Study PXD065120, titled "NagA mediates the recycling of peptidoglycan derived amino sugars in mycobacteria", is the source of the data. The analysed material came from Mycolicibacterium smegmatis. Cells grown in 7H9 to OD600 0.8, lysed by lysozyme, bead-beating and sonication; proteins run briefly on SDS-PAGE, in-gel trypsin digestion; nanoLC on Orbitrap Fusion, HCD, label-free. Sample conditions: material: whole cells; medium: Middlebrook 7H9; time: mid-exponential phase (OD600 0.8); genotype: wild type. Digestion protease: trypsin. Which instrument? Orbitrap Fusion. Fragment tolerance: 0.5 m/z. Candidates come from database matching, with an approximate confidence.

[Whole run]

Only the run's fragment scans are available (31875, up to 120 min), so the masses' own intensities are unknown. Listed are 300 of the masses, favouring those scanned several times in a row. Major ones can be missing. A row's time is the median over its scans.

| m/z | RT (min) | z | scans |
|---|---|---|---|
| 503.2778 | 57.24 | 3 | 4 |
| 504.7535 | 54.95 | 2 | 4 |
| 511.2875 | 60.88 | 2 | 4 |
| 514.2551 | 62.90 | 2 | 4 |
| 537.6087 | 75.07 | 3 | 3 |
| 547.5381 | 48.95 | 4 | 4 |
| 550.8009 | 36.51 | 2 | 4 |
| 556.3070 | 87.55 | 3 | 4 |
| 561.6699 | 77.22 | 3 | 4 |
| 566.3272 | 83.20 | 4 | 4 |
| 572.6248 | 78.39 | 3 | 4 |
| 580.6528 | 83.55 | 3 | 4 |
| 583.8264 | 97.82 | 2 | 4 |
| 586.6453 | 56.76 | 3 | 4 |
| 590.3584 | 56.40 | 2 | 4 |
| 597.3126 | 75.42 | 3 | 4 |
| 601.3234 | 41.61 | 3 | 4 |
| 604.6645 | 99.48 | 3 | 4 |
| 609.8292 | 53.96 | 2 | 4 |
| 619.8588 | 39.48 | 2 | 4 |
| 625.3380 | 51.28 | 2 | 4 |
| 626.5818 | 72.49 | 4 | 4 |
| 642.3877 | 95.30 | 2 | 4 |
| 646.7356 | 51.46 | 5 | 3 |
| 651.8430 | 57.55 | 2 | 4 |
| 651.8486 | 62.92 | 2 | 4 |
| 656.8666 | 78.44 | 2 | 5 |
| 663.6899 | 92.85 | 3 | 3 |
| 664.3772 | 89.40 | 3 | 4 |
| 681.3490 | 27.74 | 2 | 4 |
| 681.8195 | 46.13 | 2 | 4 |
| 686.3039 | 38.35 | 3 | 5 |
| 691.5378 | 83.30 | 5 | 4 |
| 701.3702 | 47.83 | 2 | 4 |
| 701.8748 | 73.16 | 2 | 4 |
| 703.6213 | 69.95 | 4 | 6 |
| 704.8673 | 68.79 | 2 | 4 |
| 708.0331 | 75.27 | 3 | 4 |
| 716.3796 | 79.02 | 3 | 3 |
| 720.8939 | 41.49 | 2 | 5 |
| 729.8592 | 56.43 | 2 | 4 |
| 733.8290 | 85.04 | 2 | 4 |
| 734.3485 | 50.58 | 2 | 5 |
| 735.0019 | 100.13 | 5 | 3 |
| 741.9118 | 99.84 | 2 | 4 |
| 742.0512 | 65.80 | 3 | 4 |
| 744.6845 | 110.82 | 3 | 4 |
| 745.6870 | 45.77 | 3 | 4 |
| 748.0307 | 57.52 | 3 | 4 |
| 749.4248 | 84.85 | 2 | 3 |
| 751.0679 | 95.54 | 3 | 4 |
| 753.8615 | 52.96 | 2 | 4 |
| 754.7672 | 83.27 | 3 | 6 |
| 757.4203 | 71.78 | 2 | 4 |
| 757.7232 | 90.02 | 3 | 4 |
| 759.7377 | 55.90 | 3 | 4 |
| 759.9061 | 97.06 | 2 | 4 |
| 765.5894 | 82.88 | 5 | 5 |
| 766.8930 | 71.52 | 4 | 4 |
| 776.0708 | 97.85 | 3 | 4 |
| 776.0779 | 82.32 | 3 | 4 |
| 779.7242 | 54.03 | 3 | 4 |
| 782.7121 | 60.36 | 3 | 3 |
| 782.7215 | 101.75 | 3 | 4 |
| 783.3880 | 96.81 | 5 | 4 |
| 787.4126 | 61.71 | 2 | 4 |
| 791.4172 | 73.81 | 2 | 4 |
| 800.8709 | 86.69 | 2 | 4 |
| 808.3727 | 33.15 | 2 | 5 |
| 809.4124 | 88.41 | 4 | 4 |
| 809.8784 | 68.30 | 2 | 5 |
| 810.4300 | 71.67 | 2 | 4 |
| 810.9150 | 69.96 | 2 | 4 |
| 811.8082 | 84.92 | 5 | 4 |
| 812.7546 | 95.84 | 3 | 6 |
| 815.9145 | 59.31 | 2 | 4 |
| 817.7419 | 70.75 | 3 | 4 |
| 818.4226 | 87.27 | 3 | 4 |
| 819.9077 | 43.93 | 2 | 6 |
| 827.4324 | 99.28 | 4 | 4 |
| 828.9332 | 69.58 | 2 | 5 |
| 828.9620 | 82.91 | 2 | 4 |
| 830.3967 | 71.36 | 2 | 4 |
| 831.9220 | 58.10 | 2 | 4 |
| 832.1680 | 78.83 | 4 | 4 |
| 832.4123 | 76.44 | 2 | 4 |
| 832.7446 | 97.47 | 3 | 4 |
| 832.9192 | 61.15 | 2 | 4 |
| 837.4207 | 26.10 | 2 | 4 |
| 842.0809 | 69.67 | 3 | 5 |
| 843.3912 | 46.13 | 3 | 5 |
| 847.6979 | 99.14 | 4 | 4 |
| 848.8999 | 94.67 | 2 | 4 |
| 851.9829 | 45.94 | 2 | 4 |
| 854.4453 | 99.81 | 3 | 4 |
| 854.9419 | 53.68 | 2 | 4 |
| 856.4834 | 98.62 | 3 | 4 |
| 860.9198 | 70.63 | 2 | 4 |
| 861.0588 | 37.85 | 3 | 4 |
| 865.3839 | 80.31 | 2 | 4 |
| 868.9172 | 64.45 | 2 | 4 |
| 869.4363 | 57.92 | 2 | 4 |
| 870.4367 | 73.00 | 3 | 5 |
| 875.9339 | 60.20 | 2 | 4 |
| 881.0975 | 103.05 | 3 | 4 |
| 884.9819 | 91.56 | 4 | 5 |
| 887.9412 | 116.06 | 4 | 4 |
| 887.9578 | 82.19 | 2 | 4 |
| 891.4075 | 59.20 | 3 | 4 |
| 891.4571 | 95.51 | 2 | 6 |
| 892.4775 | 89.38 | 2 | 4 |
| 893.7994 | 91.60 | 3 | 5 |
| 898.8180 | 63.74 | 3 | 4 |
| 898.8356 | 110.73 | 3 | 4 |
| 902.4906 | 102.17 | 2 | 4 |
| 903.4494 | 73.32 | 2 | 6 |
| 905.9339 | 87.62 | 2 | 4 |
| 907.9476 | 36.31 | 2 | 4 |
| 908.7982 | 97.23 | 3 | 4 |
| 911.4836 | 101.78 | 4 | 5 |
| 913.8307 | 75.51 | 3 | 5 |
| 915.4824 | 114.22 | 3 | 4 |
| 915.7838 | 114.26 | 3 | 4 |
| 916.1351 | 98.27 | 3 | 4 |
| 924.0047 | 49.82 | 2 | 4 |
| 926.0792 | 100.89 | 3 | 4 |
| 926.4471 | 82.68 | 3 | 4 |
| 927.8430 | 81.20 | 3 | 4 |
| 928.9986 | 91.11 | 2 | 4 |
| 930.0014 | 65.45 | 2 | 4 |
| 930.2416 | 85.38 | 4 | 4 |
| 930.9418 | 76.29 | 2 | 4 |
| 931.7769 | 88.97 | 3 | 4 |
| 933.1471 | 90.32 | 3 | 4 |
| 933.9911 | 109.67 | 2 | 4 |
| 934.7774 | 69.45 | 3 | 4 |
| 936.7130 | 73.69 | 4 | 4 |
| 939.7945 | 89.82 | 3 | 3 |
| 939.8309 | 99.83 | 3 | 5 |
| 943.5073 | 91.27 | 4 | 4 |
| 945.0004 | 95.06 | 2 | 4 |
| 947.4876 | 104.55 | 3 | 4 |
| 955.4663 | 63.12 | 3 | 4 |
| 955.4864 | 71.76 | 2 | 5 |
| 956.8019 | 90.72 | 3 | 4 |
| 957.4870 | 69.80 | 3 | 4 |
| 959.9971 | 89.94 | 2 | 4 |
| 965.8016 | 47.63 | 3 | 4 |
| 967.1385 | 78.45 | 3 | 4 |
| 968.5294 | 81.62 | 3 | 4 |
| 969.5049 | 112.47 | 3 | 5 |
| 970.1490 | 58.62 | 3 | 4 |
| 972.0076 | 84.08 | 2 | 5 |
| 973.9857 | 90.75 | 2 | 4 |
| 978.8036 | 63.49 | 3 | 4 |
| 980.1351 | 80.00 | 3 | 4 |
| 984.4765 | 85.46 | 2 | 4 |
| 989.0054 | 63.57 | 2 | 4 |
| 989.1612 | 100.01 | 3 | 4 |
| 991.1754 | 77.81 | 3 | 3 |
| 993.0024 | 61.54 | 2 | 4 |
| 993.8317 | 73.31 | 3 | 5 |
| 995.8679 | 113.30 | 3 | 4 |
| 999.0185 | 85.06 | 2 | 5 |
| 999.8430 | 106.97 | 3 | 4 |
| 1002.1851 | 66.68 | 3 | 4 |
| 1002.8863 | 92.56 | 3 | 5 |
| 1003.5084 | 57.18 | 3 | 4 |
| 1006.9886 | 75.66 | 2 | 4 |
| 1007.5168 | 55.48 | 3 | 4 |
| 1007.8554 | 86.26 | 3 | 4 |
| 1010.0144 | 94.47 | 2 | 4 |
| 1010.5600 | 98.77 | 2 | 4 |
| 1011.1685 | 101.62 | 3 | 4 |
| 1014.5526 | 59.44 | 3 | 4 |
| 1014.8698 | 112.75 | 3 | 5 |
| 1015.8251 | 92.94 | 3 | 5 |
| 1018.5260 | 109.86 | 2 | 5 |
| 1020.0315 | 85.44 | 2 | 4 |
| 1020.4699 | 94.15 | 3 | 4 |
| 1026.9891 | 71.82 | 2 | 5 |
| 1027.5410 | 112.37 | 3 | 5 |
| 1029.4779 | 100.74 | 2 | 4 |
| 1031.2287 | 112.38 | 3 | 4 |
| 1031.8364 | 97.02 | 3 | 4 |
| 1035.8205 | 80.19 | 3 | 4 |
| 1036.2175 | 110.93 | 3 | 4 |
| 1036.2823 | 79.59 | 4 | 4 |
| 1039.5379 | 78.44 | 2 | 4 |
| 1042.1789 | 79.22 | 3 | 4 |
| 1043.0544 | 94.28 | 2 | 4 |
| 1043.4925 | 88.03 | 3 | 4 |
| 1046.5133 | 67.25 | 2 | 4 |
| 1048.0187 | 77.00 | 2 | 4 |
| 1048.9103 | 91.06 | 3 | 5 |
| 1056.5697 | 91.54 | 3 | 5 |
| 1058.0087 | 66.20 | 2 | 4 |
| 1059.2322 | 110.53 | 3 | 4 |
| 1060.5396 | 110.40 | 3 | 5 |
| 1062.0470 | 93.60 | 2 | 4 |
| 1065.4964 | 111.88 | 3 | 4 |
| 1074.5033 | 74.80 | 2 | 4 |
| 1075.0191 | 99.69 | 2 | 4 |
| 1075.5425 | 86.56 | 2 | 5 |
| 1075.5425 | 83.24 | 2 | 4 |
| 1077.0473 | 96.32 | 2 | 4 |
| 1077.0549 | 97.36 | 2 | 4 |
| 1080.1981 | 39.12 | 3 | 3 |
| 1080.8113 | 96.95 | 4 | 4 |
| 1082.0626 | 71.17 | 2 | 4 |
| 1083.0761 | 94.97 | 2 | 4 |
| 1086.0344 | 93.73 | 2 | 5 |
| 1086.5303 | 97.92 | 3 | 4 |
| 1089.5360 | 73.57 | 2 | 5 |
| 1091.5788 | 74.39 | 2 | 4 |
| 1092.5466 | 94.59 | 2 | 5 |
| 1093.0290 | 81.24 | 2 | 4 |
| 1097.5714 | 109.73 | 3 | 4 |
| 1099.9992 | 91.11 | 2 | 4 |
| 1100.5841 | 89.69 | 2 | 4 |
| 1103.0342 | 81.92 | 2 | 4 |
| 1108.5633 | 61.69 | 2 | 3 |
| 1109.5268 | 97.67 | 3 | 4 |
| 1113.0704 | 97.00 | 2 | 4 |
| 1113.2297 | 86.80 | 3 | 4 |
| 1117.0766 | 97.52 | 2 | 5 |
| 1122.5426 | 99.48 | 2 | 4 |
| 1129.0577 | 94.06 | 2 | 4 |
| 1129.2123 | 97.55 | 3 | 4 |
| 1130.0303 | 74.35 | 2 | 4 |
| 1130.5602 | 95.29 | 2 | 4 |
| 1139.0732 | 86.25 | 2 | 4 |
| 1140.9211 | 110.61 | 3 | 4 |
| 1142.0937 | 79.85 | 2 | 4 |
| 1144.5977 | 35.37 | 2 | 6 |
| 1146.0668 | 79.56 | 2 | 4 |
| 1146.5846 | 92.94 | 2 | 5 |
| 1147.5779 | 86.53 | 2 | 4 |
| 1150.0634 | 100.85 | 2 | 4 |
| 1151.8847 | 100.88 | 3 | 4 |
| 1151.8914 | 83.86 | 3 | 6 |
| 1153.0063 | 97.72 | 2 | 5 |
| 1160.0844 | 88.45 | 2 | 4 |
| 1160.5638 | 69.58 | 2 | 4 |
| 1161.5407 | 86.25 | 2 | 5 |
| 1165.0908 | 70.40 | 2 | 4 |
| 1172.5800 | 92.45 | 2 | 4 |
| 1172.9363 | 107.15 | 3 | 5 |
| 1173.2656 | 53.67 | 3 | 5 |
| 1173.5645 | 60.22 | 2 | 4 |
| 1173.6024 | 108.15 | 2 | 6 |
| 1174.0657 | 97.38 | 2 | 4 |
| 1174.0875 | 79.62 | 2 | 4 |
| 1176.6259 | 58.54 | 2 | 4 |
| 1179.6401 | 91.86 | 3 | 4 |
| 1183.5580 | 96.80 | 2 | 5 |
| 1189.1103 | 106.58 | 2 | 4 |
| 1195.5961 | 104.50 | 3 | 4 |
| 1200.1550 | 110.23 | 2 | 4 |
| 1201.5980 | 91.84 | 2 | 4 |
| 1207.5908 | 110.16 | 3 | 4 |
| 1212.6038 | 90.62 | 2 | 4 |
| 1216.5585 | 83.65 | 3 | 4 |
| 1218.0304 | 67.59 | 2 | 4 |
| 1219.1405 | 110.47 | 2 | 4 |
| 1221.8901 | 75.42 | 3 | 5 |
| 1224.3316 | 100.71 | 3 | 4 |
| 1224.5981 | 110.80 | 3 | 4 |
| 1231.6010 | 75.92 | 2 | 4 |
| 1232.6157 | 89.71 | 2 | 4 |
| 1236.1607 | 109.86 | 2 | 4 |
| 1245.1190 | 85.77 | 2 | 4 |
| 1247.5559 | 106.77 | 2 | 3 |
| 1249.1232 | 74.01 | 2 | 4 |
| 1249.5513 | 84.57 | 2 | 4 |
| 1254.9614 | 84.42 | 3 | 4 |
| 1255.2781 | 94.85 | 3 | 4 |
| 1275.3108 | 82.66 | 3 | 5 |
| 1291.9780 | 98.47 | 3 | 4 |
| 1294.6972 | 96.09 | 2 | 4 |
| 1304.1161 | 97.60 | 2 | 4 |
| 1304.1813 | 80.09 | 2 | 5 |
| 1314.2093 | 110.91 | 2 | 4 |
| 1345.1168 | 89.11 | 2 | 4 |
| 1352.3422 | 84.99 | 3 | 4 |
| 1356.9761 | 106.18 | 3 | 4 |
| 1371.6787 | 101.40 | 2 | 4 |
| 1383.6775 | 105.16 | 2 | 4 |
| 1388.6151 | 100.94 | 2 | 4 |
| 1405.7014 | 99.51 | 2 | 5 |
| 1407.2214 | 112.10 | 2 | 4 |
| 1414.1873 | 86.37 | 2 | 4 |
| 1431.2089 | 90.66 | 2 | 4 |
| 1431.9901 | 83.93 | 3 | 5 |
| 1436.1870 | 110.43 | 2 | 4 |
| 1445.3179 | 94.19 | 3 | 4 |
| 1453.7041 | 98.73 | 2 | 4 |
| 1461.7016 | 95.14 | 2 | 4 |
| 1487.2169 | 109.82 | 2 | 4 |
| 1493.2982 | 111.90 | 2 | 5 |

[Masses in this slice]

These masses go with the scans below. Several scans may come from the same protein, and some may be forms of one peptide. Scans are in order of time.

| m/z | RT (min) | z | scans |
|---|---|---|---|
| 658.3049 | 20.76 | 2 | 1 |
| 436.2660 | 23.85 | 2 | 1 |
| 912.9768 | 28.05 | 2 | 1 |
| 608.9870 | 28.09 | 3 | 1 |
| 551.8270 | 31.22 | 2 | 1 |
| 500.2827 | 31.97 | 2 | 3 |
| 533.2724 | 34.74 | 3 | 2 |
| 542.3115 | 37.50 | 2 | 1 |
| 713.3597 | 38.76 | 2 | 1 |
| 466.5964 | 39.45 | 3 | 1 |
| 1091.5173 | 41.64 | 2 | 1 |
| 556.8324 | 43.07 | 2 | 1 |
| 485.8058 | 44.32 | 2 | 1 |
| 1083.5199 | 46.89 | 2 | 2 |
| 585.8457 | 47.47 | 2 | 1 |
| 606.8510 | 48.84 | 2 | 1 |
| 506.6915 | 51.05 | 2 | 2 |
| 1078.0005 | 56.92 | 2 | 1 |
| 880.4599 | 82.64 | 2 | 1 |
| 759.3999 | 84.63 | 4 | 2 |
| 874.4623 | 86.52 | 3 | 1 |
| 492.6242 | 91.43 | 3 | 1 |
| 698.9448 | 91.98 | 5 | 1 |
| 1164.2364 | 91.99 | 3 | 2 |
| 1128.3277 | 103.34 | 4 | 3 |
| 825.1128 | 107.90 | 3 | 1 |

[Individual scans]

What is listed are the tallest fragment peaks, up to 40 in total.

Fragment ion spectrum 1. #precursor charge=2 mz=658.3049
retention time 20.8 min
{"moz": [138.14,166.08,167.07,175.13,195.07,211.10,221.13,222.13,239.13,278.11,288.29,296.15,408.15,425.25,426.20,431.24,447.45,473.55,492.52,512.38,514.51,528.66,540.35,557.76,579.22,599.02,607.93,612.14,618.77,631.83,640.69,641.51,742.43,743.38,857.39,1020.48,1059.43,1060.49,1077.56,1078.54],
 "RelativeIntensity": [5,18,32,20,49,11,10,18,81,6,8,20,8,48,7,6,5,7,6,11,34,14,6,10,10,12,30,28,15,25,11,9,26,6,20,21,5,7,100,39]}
Assignments:
175.13 y(1)
288.29 y(2)
425.25 y(3)
540.35 y(4)
742.43 y(6)
857.39 y(7)
1020.48 y(8)
1077.56 y(9)
607.93 y(10)^2+
239.13 b(2)
296.15 b(3)
408.15 y(3)-NH3
1059.43 y(9)-H2O
1060.49 y(9)-NH3
599.02 y(10)-H2O^2+
221.13 b(2)-H2O
222.13 b(2)-NH3
278.11 b(3)-H2O
211.10 a(2)
431.24 a(4)
426.20 y(3) iso1
743.38 y(6) iso1
1078.54 y(9) iso1
Likeliest peptide: THGYDTTDHLR - very high

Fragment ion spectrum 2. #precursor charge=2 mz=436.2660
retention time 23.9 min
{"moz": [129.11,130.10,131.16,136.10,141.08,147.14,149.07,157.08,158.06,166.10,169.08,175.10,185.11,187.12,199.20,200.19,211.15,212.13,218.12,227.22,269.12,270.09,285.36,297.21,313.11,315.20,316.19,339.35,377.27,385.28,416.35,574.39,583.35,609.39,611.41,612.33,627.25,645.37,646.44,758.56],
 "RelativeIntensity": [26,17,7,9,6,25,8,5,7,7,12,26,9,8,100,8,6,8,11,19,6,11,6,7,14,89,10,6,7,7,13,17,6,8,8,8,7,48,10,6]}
Assignments:
147.14 y(1)
218.12 y(2)
315.20 y(3)
416.35 y(4)
574.39 y(6)
645.37 y(7)
758.56 y(8)
227.22 b(2)
129.11 y(1)-H2O
297.21 y(3)-H2O
199.20 a(2)
646.44 y(7) iso1
Likeliest peptide: LIAGTTPAK - very high

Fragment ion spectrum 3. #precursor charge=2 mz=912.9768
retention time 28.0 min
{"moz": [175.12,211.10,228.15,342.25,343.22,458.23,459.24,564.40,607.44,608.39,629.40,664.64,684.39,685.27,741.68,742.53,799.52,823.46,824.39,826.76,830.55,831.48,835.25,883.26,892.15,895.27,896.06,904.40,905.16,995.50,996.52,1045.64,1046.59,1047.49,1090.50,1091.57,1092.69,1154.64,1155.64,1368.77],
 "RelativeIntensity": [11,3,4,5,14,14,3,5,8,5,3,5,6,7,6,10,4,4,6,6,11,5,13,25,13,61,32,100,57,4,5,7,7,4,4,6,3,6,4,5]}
Assignments:
175.12 y(1)
607.44 y(5)
1154.64 y(10)
684.39 y(12)^2+
799.52 y(14)^2+
228.15 b(2)
343.22 b(3)
458.23 b(4)
211.10 b(2)-NH3
904.40 prec-H2O^2+
459.24 b(4) iso1
1155.64 y(10) iso1
Likeliest peptide: ARDDGRPLHAEVGYIR - high

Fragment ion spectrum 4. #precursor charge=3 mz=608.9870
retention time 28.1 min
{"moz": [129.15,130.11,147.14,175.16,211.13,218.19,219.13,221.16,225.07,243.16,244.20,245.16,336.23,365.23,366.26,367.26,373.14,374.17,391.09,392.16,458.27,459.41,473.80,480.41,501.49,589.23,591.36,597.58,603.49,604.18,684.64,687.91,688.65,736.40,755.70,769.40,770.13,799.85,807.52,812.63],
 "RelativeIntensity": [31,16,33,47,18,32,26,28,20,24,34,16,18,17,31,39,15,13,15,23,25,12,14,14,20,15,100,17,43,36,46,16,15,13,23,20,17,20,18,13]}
Same neutral mass as scan 3, in a different charge state and at about the same time. Recurring here: that scan's b(4), y(1), y(12)^2+ and y(14)^2+.
Assignments:
175.16 y(1)
736.40 y(6)
807.52 y(7)
684.64 y(12)^2+
799.85 y(14)^2+
458.27 b(4)
336.23 b(6)^2+
687.91 b(13)^2+
769.40 b(14)^2+
211.13 b(2)-NH3
Likeliest peptide: ARDDGRPLHAEVGYIR - very high

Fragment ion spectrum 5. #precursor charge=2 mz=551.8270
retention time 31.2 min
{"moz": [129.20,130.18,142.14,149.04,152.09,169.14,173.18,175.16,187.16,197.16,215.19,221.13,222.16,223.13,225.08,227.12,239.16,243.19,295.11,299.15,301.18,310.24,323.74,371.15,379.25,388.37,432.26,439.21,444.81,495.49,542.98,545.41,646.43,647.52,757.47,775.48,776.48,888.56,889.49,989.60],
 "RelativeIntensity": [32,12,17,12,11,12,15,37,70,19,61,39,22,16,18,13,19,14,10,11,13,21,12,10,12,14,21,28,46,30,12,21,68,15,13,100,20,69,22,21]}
Assignments:
175.16 y(1)
432.26 y(3)
545.41 y(4)
646.43 y(5)
323.74 y(5)^2+
775.48 y(6)
388.37 y(6)^2+
888.56 y(7)
444.81 y(7)^2+
989.60 y(8)
495.49 y(8)^2+
215.19 b(2)
757.47 y(6)-H2O
197.16 b(2)-H2O
310.24 b(3)-H2O
439.21 b(4)-H2O
187.16 a(2)
542.98 prec-H2O^2+
647.52 y(5) iso1
776.48 y(6) iso1
889.49 y(7) iso1
Likeliest peptide: LTIETIKER - very high

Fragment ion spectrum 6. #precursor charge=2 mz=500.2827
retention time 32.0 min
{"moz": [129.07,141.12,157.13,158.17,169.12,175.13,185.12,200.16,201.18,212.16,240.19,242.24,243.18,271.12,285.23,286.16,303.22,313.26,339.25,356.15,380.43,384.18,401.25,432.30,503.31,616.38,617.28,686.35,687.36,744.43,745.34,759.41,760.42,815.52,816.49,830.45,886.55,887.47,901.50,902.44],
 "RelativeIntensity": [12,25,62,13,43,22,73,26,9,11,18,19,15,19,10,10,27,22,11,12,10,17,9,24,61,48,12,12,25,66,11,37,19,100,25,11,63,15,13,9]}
Assignments:
175.13 y(1)
303.22 y(3)
432.30 y(4)
503.31 y(5)
616.38 y(6)
687.36 y(7)
744.43 y(8)
815.52 y(9)
886.55 y(10)
185.12 b(2)
313.26 b(4)
384.18 b(5)
157.13 a(2)
285.23 a(4) or y(3)-H2O
617.28 y(6) iso1
745.34 y(8) iso1
816.49 y(9) iso1
887.47 y(10) iso1
Likeliest peptide: IAAGALAEAGR - very high

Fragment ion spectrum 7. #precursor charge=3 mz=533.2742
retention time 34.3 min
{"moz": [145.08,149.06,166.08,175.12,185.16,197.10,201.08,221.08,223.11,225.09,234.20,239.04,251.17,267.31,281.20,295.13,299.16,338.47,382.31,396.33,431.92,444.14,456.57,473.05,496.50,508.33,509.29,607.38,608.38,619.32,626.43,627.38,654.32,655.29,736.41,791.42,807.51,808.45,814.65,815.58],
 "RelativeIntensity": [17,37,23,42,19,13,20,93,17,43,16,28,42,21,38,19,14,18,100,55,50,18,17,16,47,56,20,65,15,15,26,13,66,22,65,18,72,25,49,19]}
Compared with scan 4, the neutral mass is about 227.14 Da lighter. Recurring here: scan 4's y(1), y(6) and y(7).
Assignments:
175.12 y(1)
508.33 y(4)
607.38 y(5)
736.41 y(6)
807.51 y(7)
473.05 y(8)^2+
444.14 b(4)
654.32 b(6)
791.42 b(7)
396.33 b(7)^2+
431.92 b(8)^2+
496.50 b(9)^2+
509.29 y(4) iso1
608.38 y(5) iso1
655.29 b(6) iso1
808.45 y(7) iso1
Likeliest peptide: DDGRPLHAEVGYIR - very high

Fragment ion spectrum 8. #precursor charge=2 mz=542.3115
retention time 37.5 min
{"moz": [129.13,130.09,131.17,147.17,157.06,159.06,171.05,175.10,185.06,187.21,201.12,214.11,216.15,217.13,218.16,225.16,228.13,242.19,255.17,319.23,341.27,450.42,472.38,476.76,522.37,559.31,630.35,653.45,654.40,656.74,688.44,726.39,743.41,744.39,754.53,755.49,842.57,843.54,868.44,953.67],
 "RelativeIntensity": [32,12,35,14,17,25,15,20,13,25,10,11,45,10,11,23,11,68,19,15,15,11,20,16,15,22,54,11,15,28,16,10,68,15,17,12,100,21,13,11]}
Assignments:
175.10 y(1)
472.38 y(4)
559.31 y(5)
630.35 y(6)
743.41 y(7)
842.57 y(8)
242.19 b(2)
341.27 b(3)
157.06 y(1)-H2O
255.17 y(2)-NH3
726.39 y(7)-NH3
225.16 b(2)-NH3
214.11 a(2)
744.39 y(7) iso1
843.54 y(8) iso1
Likeliest peptide: LQVLASEAPR - very high

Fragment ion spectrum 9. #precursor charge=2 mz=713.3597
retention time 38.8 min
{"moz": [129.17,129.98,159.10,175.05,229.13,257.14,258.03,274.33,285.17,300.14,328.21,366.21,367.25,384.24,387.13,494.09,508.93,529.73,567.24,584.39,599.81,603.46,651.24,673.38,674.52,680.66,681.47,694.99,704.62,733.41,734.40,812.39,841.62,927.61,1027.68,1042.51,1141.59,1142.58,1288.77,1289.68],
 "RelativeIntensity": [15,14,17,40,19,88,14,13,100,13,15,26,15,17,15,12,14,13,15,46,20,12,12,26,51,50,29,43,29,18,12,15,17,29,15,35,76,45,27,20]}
Assignments:
175.05 y(1)
584.39 y(6)
812.39 y(8)
927.61 y(9)
1042.51 y(10)
1141.59 y(11)
1288.77 y(12)
285.17 b(2)
384.24 b(3)
229.13 y(2)-NH3
300.14 y(3)-NH3
366.21 b(3)-H2O
257.14 a(2)
704.62 prec-H2O^2+
1142.58 y(11) iso1
1289.68 y(12) iso1
Likeliest peptide: HFVDDVEPVAAAR - very high

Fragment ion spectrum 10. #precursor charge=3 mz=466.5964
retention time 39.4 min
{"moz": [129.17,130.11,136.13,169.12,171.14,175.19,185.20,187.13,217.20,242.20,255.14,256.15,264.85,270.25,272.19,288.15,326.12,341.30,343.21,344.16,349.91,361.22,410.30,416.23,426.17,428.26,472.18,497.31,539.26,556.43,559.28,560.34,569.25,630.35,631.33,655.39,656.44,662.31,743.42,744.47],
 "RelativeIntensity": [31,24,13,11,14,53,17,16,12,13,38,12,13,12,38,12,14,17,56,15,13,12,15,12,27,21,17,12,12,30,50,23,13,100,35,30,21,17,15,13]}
Relative to scan 8, the neutral mass is about 314.16 Da heavier. Shared peaks include that scan's y(1), y(4), y(5), y(6) and y(7). Shifted by that mass: scan 8's b(2) to 556.43 (b(5) here), b(3) to 655.39 (b(6) here).
Assignments:
175.19 y(1)
272.19 y(2)
343.21 y(3)
472.18 y(4)
559.28 y(5)
630.35 y(6)
743.42 y(7)
187.13 b(2)
428.26 b(4)
556.43 b(5)
655.39 b(6)
255.14 y(2)-NH3
169.12 b(2)-H2O
410.30 b(4)-H2O
539.26 b(5)-NH3
560.34 y(5) iso1
631.33 y(6) iso1
Likeliest peptide: ADKLQVLASEAPR - very high

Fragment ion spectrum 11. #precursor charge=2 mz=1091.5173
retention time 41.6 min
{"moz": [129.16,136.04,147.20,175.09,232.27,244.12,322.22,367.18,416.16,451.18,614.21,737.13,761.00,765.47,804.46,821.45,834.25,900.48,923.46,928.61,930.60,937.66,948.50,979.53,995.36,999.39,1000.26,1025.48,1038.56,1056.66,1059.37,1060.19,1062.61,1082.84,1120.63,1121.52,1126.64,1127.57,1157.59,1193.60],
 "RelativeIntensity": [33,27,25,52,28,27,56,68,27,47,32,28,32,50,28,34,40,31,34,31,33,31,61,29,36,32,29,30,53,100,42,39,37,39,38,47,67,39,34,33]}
Assignments:
147.20 y(1)
367.18 y(3)
765.47 y(7)
928.61 y(8)
999.39 y(9)
1056.66 y(10)
1193.60 y(11)
322.22 b(3)
451.18 b(4)
614.21 b(5)
1126.64 b(9)
129.16 y(1)-H2O
1082.84 prec-H2O^2+
136.04 imm(Y)
1127.57 b(9) iso1
Likeliest peptide: IAHEYM[+15.9949]IDHGAYPSTLGYK - very high

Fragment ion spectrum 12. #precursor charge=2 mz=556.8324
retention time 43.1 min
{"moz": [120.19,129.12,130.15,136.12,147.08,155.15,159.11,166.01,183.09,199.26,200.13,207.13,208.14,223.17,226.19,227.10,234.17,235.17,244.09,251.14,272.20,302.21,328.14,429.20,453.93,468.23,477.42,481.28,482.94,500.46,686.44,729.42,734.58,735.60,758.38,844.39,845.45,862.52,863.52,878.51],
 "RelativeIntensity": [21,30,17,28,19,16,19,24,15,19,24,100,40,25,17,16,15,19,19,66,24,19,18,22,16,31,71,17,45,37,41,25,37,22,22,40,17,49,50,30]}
Assignments:
734.58 y(6)
862.52 y(7)
500.46 y(8)^2+
251.14 b(2)
223.17 a(2)
328.14 y(3)-NH3 or b(5)^2+
136.12 imm(Y)
735.60 y(6) iso1
Likeliest peptide: LHQYLIGLR - very high

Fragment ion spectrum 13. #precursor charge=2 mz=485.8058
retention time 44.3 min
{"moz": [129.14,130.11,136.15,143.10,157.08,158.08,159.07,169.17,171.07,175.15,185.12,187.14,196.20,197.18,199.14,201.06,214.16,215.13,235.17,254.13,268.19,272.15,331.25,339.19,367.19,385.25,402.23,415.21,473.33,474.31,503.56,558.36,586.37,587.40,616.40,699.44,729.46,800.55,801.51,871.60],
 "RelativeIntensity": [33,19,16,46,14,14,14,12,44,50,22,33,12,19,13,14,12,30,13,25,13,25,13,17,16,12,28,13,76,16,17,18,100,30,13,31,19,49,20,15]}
Assignments:
175.15 y(1)
331.25 y(3)
402.23 y(4)
473.33 y(5)
586.37 y(6)
699.44 y(7)
800.55 y(8)
871.60 y(9)
171.07 b(2)
272.15 b(3)
385.25 b(4)
157.08 y(1)-H2O
254.13 b(3)-H2O
367.19 b(4)-H2O
143.10 a(2)
474.31 y(5) iso1
587.40 y(6) iso1
801.51 y(8) iso1
Likeliest peptide: VATLLAAGVR - very high

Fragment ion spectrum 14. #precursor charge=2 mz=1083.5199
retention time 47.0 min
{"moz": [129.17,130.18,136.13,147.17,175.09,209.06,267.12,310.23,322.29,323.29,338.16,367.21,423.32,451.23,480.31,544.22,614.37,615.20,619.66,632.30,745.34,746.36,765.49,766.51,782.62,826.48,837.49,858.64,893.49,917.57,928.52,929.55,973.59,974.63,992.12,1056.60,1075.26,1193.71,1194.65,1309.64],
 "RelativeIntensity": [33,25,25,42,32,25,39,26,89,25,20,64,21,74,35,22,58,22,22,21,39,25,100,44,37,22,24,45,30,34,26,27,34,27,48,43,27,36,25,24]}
Relative to scan 11, this peptide measures about 15.99 Da lighter. Recurring here: scan 11's b(4), b(5), y(1), y(3), y(7), y(8), y(10) and y(11).
Assignments:
147.17 y(1)
310.23 y(2)
367.21 y(3)
480.31 y(4)
765.49 y(7)
928.52 y(8)
1056.60 y(10)
1193.71 y(11)
322.29 b(3)
451.23 b(4)
614.37 b(5)
745.34 b(6)
973.59 b(8)
129.17 y(1)-H2O
423.32 a(4)
858.64 y(15)^2+ or b(7)
136.13 imm(Y)
615.20 b(5) iso1
746.36 b(6) iso1
766.51 y(7) iso1
974.63 b(8) iso1
1194.65 y(11) iso1
Likeliest peptide: IAHEYMIDHGAYPSTLGYK - very high

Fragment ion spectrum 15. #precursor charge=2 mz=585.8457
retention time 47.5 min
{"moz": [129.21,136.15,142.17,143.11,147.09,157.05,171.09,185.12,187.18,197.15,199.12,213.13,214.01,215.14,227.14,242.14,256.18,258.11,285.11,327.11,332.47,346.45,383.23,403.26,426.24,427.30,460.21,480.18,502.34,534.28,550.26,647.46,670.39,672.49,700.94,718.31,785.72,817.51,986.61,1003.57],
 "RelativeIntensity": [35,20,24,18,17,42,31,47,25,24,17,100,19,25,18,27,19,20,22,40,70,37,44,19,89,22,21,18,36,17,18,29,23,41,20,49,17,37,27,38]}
Assignments:
147.09 y(1)
502.34 y(5)
672.49 y(7)
986.61 y(11)
185.12 b(2)
242.14 b(3)
129.21 y(1)-H2O
187.18 y(2)-NH3
157.05 a(2)
Likeliest peptide: LAGSGIGIGLQGK - very high

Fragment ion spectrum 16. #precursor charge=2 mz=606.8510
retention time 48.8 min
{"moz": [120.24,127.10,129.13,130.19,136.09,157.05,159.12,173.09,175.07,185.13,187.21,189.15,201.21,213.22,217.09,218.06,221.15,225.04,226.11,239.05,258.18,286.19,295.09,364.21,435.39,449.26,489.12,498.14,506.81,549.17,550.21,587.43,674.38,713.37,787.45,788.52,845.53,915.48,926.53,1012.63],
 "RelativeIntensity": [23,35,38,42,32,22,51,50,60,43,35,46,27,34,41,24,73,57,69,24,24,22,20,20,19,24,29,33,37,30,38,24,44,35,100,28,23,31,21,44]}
Assignments:
175.07 y(1)
587.43 y(5)
674.38 y(6)
787.45 y(7)
915.48 y(8)
1012.63 y(9)
506.81 y(9)^2+
201.21 b(2)
157.05 y(1)-H2O
449.26 y(8)-H2O^2+
173.09 a(2)
788.52 y(7) iso1
Likeliest peptide: TVPQLSTITPR - very high

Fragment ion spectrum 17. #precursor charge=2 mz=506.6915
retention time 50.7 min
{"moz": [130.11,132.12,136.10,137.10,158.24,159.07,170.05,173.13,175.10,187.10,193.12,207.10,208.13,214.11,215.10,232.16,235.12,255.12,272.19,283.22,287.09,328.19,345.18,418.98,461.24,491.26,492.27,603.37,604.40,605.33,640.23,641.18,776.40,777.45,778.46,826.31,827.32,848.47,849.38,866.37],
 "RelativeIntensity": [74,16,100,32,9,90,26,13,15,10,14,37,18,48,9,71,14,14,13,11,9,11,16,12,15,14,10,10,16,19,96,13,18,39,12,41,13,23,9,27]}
Assignments: -
Likeliest peptide: no reliable match

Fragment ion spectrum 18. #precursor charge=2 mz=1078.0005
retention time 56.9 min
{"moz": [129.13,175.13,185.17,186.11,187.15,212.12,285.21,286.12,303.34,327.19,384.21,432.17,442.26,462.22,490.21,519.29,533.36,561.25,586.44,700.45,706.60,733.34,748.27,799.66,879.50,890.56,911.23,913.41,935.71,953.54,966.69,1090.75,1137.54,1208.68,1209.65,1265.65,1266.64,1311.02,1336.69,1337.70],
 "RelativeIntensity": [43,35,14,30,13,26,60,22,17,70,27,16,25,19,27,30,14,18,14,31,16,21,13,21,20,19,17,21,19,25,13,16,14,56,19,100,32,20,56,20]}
Assignments:
175.13 y(1)
303.34 y(2)
432.17 y(3)
519.29 y(4)
733.34 y(6)
953.54 y(8)
1208.68 y(11)
1265.65 y(12)
1336.69 y(13)
913.41 y(17)^2+
890.56 b(8)
285.21 y(2)-H2O
879.50 y(7)-NH3
1209.65 y(11) iso1
1266.64 y(12) iso1
1337.70 y(13) iso1
Likeliest peptide: ITDPNDYAGPGTGYTLSEQR - very high

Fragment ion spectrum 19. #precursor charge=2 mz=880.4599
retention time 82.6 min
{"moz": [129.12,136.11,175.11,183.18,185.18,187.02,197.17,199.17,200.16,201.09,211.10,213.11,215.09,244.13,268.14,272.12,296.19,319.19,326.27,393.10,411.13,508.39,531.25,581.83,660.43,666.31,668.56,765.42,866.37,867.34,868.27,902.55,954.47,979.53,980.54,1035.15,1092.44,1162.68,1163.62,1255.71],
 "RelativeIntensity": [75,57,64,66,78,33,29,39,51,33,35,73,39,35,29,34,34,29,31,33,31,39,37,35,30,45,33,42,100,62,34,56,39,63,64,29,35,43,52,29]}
Assignments:
175.11 y(1)
393.10 y(3)
508.39 y(4)
666.31 y(6)
765.42 y(7)
902.55 y(8)
1163.62 y(10)
660.43 y(12)^2+
213.11 b(2)
326.27 b(3)
185.18 a(2)
Likeliest peptide: VLLDGVFNHVGTDFAR - very high

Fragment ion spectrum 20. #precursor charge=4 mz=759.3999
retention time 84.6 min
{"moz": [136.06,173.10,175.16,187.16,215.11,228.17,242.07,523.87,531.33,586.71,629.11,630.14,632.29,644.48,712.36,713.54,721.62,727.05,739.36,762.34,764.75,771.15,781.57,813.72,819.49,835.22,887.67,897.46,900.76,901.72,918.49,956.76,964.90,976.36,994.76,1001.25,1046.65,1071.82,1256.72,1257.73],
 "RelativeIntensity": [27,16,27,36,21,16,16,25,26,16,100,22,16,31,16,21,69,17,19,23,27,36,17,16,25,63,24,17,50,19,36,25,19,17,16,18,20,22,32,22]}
Assignments:
175.16 y(1)
531.33 y(5)
644.48 y(6)
781.57 y(7)
918.49 y(8)
1046.65 y(9)
523.87 y(9)^2+
1256.72 y(11)
629.11 y(11)^2+
721.62 y(13)^2+
771.15 y(14)^2+
835.22 y(16)^2+
900.76 y(17)^2+
964.90 y(18)^2+
1071.82 y(20)^2+
215.11 b(2)
187.16 a(2)
712.36 b(7)-H2O or b(13)^2+
136.06 imm(Y)
1257.73 y(11) iso1
Likeliest peptide: ITGDELTYTLQMGAVGQPLQHHLAATLR - very high

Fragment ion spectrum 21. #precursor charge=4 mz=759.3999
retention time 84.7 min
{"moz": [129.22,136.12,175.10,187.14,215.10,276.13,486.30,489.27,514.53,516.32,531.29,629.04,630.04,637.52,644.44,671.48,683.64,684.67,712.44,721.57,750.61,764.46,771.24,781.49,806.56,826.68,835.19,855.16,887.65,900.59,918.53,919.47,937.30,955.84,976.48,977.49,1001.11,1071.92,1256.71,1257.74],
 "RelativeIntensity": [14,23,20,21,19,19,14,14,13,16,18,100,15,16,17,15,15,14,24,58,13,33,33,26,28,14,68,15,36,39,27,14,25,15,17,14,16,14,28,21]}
Same precursor as scan 20 and at about the same time. Shared peaks include that scan's y(8), y(11), y(11)^2+, y(13)^2+, y(14)^2+, y(16)^2+, y(17)^2+ and y(20)^2+.
Assignments:
175.10 y(1)
531.29 y(5)
644.44 y(6)
781.49 y(7)
918.53 y(8)
1256.71 y(11)
629.04 y(11)^2+
721.57 y(13)^2+
771.24 y(14)^2+
514.53 y(14)^3+
806.56 y(15)^2+
835.19 y(16)^2+
900.59 y(17)^2+
1071.92 y(20)^2+
215.10 b(2)
516.32 b(5)
764.46 y(7)-NH3
976.48 b(9)-H2O
187.14 a(2)
136.12 imm(Y)
919.47 y(8) iso1
1257.74 y(11) iso1
Likeliest peptide: ITGDELTYTLQMGAVGQPLQHHLAATLR - very high

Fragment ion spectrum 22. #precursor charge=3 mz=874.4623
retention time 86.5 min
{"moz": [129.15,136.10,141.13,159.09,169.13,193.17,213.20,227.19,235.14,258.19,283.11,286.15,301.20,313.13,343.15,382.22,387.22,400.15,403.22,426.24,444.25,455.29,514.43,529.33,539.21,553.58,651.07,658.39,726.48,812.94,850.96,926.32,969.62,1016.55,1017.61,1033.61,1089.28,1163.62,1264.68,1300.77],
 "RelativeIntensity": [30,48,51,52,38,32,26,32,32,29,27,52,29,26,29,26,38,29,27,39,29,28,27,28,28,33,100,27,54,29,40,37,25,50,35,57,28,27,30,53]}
Assignments:
514.43 y(4)
726.48 y(6)
969.62 y(8)
1300.77 y(11)
651.07 y(11)^2+
850.96 y(22)^3+
169.13 b(2)
141.13 a(2)
159.09 imm(W)
Likeliest peptide: APPQEQIEVTEVPPHGWLVIEPR - high

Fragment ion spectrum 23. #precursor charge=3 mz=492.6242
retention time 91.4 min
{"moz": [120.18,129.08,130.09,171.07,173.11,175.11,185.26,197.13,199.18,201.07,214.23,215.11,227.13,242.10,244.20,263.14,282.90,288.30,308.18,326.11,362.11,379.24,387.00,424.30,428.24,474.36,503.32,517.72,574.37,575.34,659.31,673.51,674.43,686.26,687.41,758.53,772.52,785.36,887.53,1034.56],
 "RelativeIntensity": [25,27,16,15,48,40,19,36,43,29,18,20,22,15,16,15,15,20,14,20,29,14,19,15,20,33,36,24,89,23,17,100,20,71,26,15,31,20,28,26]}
Assignments:
175.11 y(1)
503.32 y(4)
574.37 y(5)
673.51 y(6)
772.52 y(7)
387.00 y(7)^2+
887.53 y(8)
1034.56 y(9)
517.72 y(9)^2+
242.10 b(2)
326.11 b(3)-NH3
424.30 b(4)-H2O
214.23 a(2)
120.18 imm(F)
575.34 y(5) iso1
Likeliest peptide: QLTVFDVVASLKR - very high

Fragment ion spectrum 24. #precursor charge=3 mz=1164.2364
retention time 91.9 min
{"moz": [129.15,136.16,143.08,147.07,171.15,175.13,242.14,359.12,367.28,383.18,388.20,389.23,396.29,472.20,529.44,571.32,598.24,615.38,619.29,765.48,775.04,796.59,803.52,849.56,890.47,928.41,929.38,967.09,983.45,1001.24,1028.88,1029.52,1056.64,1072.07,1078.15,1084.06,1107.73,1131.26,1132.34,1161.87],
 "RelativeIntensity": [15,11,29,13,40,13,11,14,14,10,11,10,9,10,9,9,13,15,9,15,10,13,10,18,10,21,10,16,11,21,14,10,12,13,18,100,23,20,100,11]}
Against scan 14, this peptide measures about 1324.66 Da heavier. Recurring here: scan 14's y(1), y(3), y(7), y(8) and y(10).
Assignments:
147.07 y(1)
367.28 y(3)
765.48 y(7)
383.18 y(7)^2+
928.41 y(8)
1056.64 y(10)
1161.87 y(20)^2+
775.04 y(20)^3+
1107.73 y(30)^3+
171.15 b(2)
242.14 b(3)
396.29 b(5)
129.15 y(1)-H2O
143.08 a(2)
136.16 imm(Y)
929.38 y(8) iso1
Likeliest peptide: AVAPGVTTDELDRIAHEYMIDHGAYPSTLGYK - high

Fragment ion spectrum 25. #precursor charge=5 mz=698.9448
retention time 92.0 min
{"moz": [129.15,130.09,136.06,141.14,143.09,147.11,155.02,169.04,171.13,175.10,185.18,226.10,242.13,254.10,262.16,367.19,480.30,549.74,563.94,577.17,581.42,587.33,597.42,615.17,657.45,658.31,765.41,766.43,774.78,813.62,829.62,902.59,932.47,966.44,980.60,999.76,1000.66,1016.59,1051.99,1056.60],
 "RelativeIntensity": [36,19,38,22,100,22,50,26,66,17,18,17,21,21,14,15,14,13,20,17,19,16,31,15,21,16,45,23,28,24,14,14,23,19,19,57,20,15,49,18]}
Same neutral mass as scan 24, in a different charge state and at about the same time. Shared peaks include that scan's b(2), b(3), y(1), y(3), y(7), y(10) and y(20)^3+.
Assignments:
147.11 y(1)
367.19 y(3)
480.30 y(4)
581.42 y(5)
765.41 y(7)
1056.60 y(10)
597.42 y(11)^2+
774.78 y(20)^3+
932.47 y(24)^3+
999.76 y(26)^3+
1051.99 y(28)^3+
171.13 b(2)
242.13 b(3)
549.74 b(16)^3+
129.15 y(1)-H2O
143.09 a(2)
136.06 imm(Y)
766.43 y(7) iso1
Likeliest peptide: AVAPGVTTDELDRIAHEYMIDHGAYPSTLGYK - high

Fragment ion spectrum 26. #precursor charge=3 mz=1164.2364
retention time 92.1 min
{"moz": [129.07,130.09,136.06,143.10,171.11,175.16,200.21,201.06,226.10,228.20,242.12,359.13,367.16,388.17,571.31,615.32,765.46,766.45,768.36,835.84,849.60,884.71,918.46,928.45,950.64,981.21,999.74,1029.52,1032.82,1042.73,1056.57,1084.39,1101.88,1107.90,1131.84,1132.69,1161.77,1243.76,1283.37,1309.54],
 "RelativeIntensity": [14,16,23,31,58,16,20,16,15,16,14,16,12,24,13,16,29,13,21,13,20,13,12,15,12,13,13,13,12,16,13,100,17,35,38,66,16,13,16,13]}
Same precursor as scan 24 and at about the same time. Recurring here: that scan's b(2), b(3), y(3), y(7), y(8), y(10), y(20)^2+ and y(30)^3+.
Assignments:
367.16 y(3)
765.46 y(7)
928.45 y(8)
1056.57 y(10)
1161.77 y(20)^2+
1032.82 y(27)^3+
1107.90 y(30)^3+
171.11 b(2)
242.12 b(3)
129.07 y(1)-H2O
130.09 y(1)-NH3
143.10 a(2)
999.74 y(26)^3+ or y(9)
136.06 imm(Y)
766.45 y(7) iso1
Likeliest peptide: AVAPGVTTDELDRIAHEYMIDHGAYPSTLGYK - high

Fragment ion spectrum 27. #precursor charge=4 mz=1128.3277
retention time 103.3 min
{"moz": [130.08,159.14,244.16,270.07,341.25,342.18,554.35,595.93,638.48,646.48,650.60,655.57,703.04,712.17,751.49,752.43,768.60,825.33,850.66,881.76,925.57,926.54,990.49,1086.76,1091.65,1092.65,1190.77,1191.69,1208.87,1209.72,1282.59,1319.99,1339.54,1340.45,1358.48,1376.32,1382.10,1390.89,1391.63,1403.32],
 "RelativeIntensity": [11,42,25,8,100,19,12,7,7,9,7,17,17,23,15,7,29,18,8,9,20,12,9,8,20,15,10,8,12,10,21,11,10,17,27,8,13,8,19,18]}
Assignments:
244.16 y(2)
341.25 y(3)
554.35 y(6)
990.49 y(10)
1091.65 y(11)
1190.77 y(12)
595.93 y(12)^2+
1382.10 y(40)^3+
638.48 b(6)
925.57 b(9)
655.57 b(13)^2+
712.17 b(14)^2+
825.33 b(16)^2+
881.76 b(17)^2+
1086.76 b(21)^2+
1208.87 b(23)^2+
1339.54 b(25)^2+
1319.99 b(37)^3+
1390.89 b(40)^3+
130.08 y(1)-NH3
650.60 y(7)-NH3
768.60 b(15)^2+ or a(8)
159.14 imm(W)
926.54 b(9) iso1
1092.65 y(11) iso1
1191.69 y(12) iso1
Likeliest peptide: RIPTGLGTEPGETLLLLGDTHDEFDGSIWAQVTADHLGGVPPK - high

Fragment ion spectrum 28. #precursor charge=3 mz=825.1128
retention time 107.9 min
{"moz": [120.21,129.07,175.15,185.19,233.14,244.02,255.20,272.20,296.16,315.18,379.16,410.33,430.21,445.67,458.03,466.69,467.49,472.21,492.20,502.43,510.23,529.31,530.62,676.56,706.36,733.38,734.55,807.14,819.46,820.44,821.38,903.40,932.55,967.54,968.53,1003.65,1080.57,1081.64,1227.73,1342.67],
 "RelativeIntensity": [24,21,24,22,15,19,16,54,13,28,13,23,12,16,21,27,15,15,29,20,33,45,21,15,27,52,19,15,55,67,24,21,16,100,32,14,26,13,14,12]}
Assignments:
175.15 y(1)
272.20 y(2)
472.21 y(4)
529.31 y(5)
676.56 y(6)
733.38 y(7)
820.44 y(8)
967.54 y(9)
1080.57 y(10)
1227.73 y(11)
1342.67 y(12)
296.16 b(3)
510.23 b(5)
706.36 b(7)
819.46 b(8)
410.33 b(8)^2+
932.55 b(9)
466.69 b(9)^2+
1003.65 b(10)
502.43 b(10)^2+
255.20 y(2)-NH3
379.16 b(4)-H2O
492.20 b(5)-H2O
120.21 imm(F)
734.55 y(7) iso1
821.38 y(8) iso1
968.53 y(9) iso1
1081.64 y(10) iso1
Likeliest peptide: SAHTLPVLLAGADFIFSGFGSIPR - very high

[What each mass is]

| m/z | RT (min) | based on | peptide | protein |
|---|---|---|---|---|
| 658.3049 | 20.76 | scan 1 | THGYDTTDHLR | Alpha-amylase 3 (A0QY91) |
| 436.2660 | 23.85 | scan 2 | LIAGTTPAK | Glycerol dehydratase large subunit (A0R5V1) |
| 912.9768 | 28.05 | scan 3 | ARDDGRPLHAEVGYIR | MSMEG_6574 |
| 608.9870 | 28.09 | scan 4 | ARDDGRPLHAEVGYIR | MSMEG_6574 |
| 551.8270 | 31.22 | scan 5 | LTIETIKER | Major membrane protein I (MMP-I) (I7FQA7) |
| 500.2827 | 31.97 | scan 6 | IAAGALAEAGR | map |
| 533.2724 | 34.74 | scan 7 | DDGRPLHAEVGYIR | MSMEG_6574 |
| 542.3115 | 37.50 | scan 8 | LQVLASEAPR | Amino acid-binding ACT (I7FJ13) |
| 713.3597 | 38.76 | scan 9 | HFVDDVEPVAAAR | Uricase (I7G578) |
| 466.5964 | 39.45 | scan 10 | ADKLQVLASEAPR | Amino acid-binding ACT (I7FJ13) |
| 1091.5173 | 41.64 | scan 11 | IAHEYM[+15.9949]IDHGAYPSTLGYK | map |
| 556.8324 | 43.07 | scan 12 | LHQYLIGLR | Alpha-amylase 3 (A0QY91) |
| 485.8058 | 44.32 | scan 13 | VATLLAAGVR | Amidohydrolase 3 (A0QP40) |
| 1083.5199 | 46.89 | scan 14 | IAHEYMIDHGAYPSTLGYK | map |
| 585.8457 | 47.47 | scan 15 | LAGSGIGIGLQGK | Glycerol dehydratase large subunit (A0R5V1) |
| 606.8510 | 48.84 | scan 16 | TVPQLSTITPR | Major membrane protein I (MMP-I) (I7FQA7) |
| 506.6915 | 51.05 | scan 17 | no label | - |
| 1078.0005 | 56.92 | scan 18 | ITDPNDYAGPGTGYTLSEQR | Glycerol dehydratase large subunit (A0R5V1) |
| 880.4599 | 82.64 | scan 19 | VLLDGVFNHVGTDFAR | Alpha-amylase 3 (A0QY91) |
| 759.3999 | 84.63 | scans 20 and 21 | ITGDELTYTLQMGAVGQPLQHHLAATLR | MSMEG_6574 |
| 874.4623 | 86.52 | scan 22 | APPQEQIEVTEVPPHGWLVIEPR | Alpha-amylase 3 (A0QY91) |
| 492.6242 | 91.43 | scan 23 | QLTVFDVVASLKR | Glycerol dehydratase large subunit (A0R5V1) |
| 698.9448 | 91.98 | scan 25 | AVAPGVTTDELDRIAHEYMIDHGAYPSTLGYK | map |
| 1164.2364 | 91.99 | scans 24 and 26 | AVAPGVTTDELDRIAHEYMIDHGAYPSTLGYK | map |
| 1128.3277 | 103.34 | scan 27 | RIPTGLGTEPGETLLLLGDTHDEFDGSIWAQVTADHLGGVPPK | - |
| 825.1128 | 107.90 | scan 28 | SAHTLPVLLAGADFIFSGFGSIPR | Glycerol dehydratase large subunit (A0R5V1) |

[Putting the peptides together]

- Scans 1, 12, 19 and 22: 4 peptides of Alpha-amylase 3 (MSMEG_3576, A0QY91). These scans cover residues 65-75, 100-115, 342-350 and 413-435 of its 435 residues.
- Scans 2, 15, 18, 23 and 28: 5 peptides of Glycerol dehydratase large subunit (MSMEG_6321, A0R5V1). These scans cover residues 117-125, 359-382, 480-492, 531-550 and 654-666 of its 757 residues.
- Scans 3, 4, 7, 20 and 21: 3 peptides of Peroxynitrite isomerase 1 (MSMEG_6574, A0R6J8). These scans cover residues 56-71 and 130-157 of its 161 residues.
- Scans 5 and 16: 2 peptides of Major membrane protein I (MMP-I) (MSMEI_4424, I7FQA7). These scans cover residues 25-35 and 122-130 of its 307 residues.
- Scans 6, 11, 14, 24, 25 and 26: 3 peptides of Methionine aminopeptidase (map, I7FJS2). These scans cover residues 56-98 of its 285 residues.
- Scans 8 and 10: 2 peptides of Amino acid-binding ACT (MSMEI_2303, I7FJ13). These scans cover residues 102-114 of its 219 residues.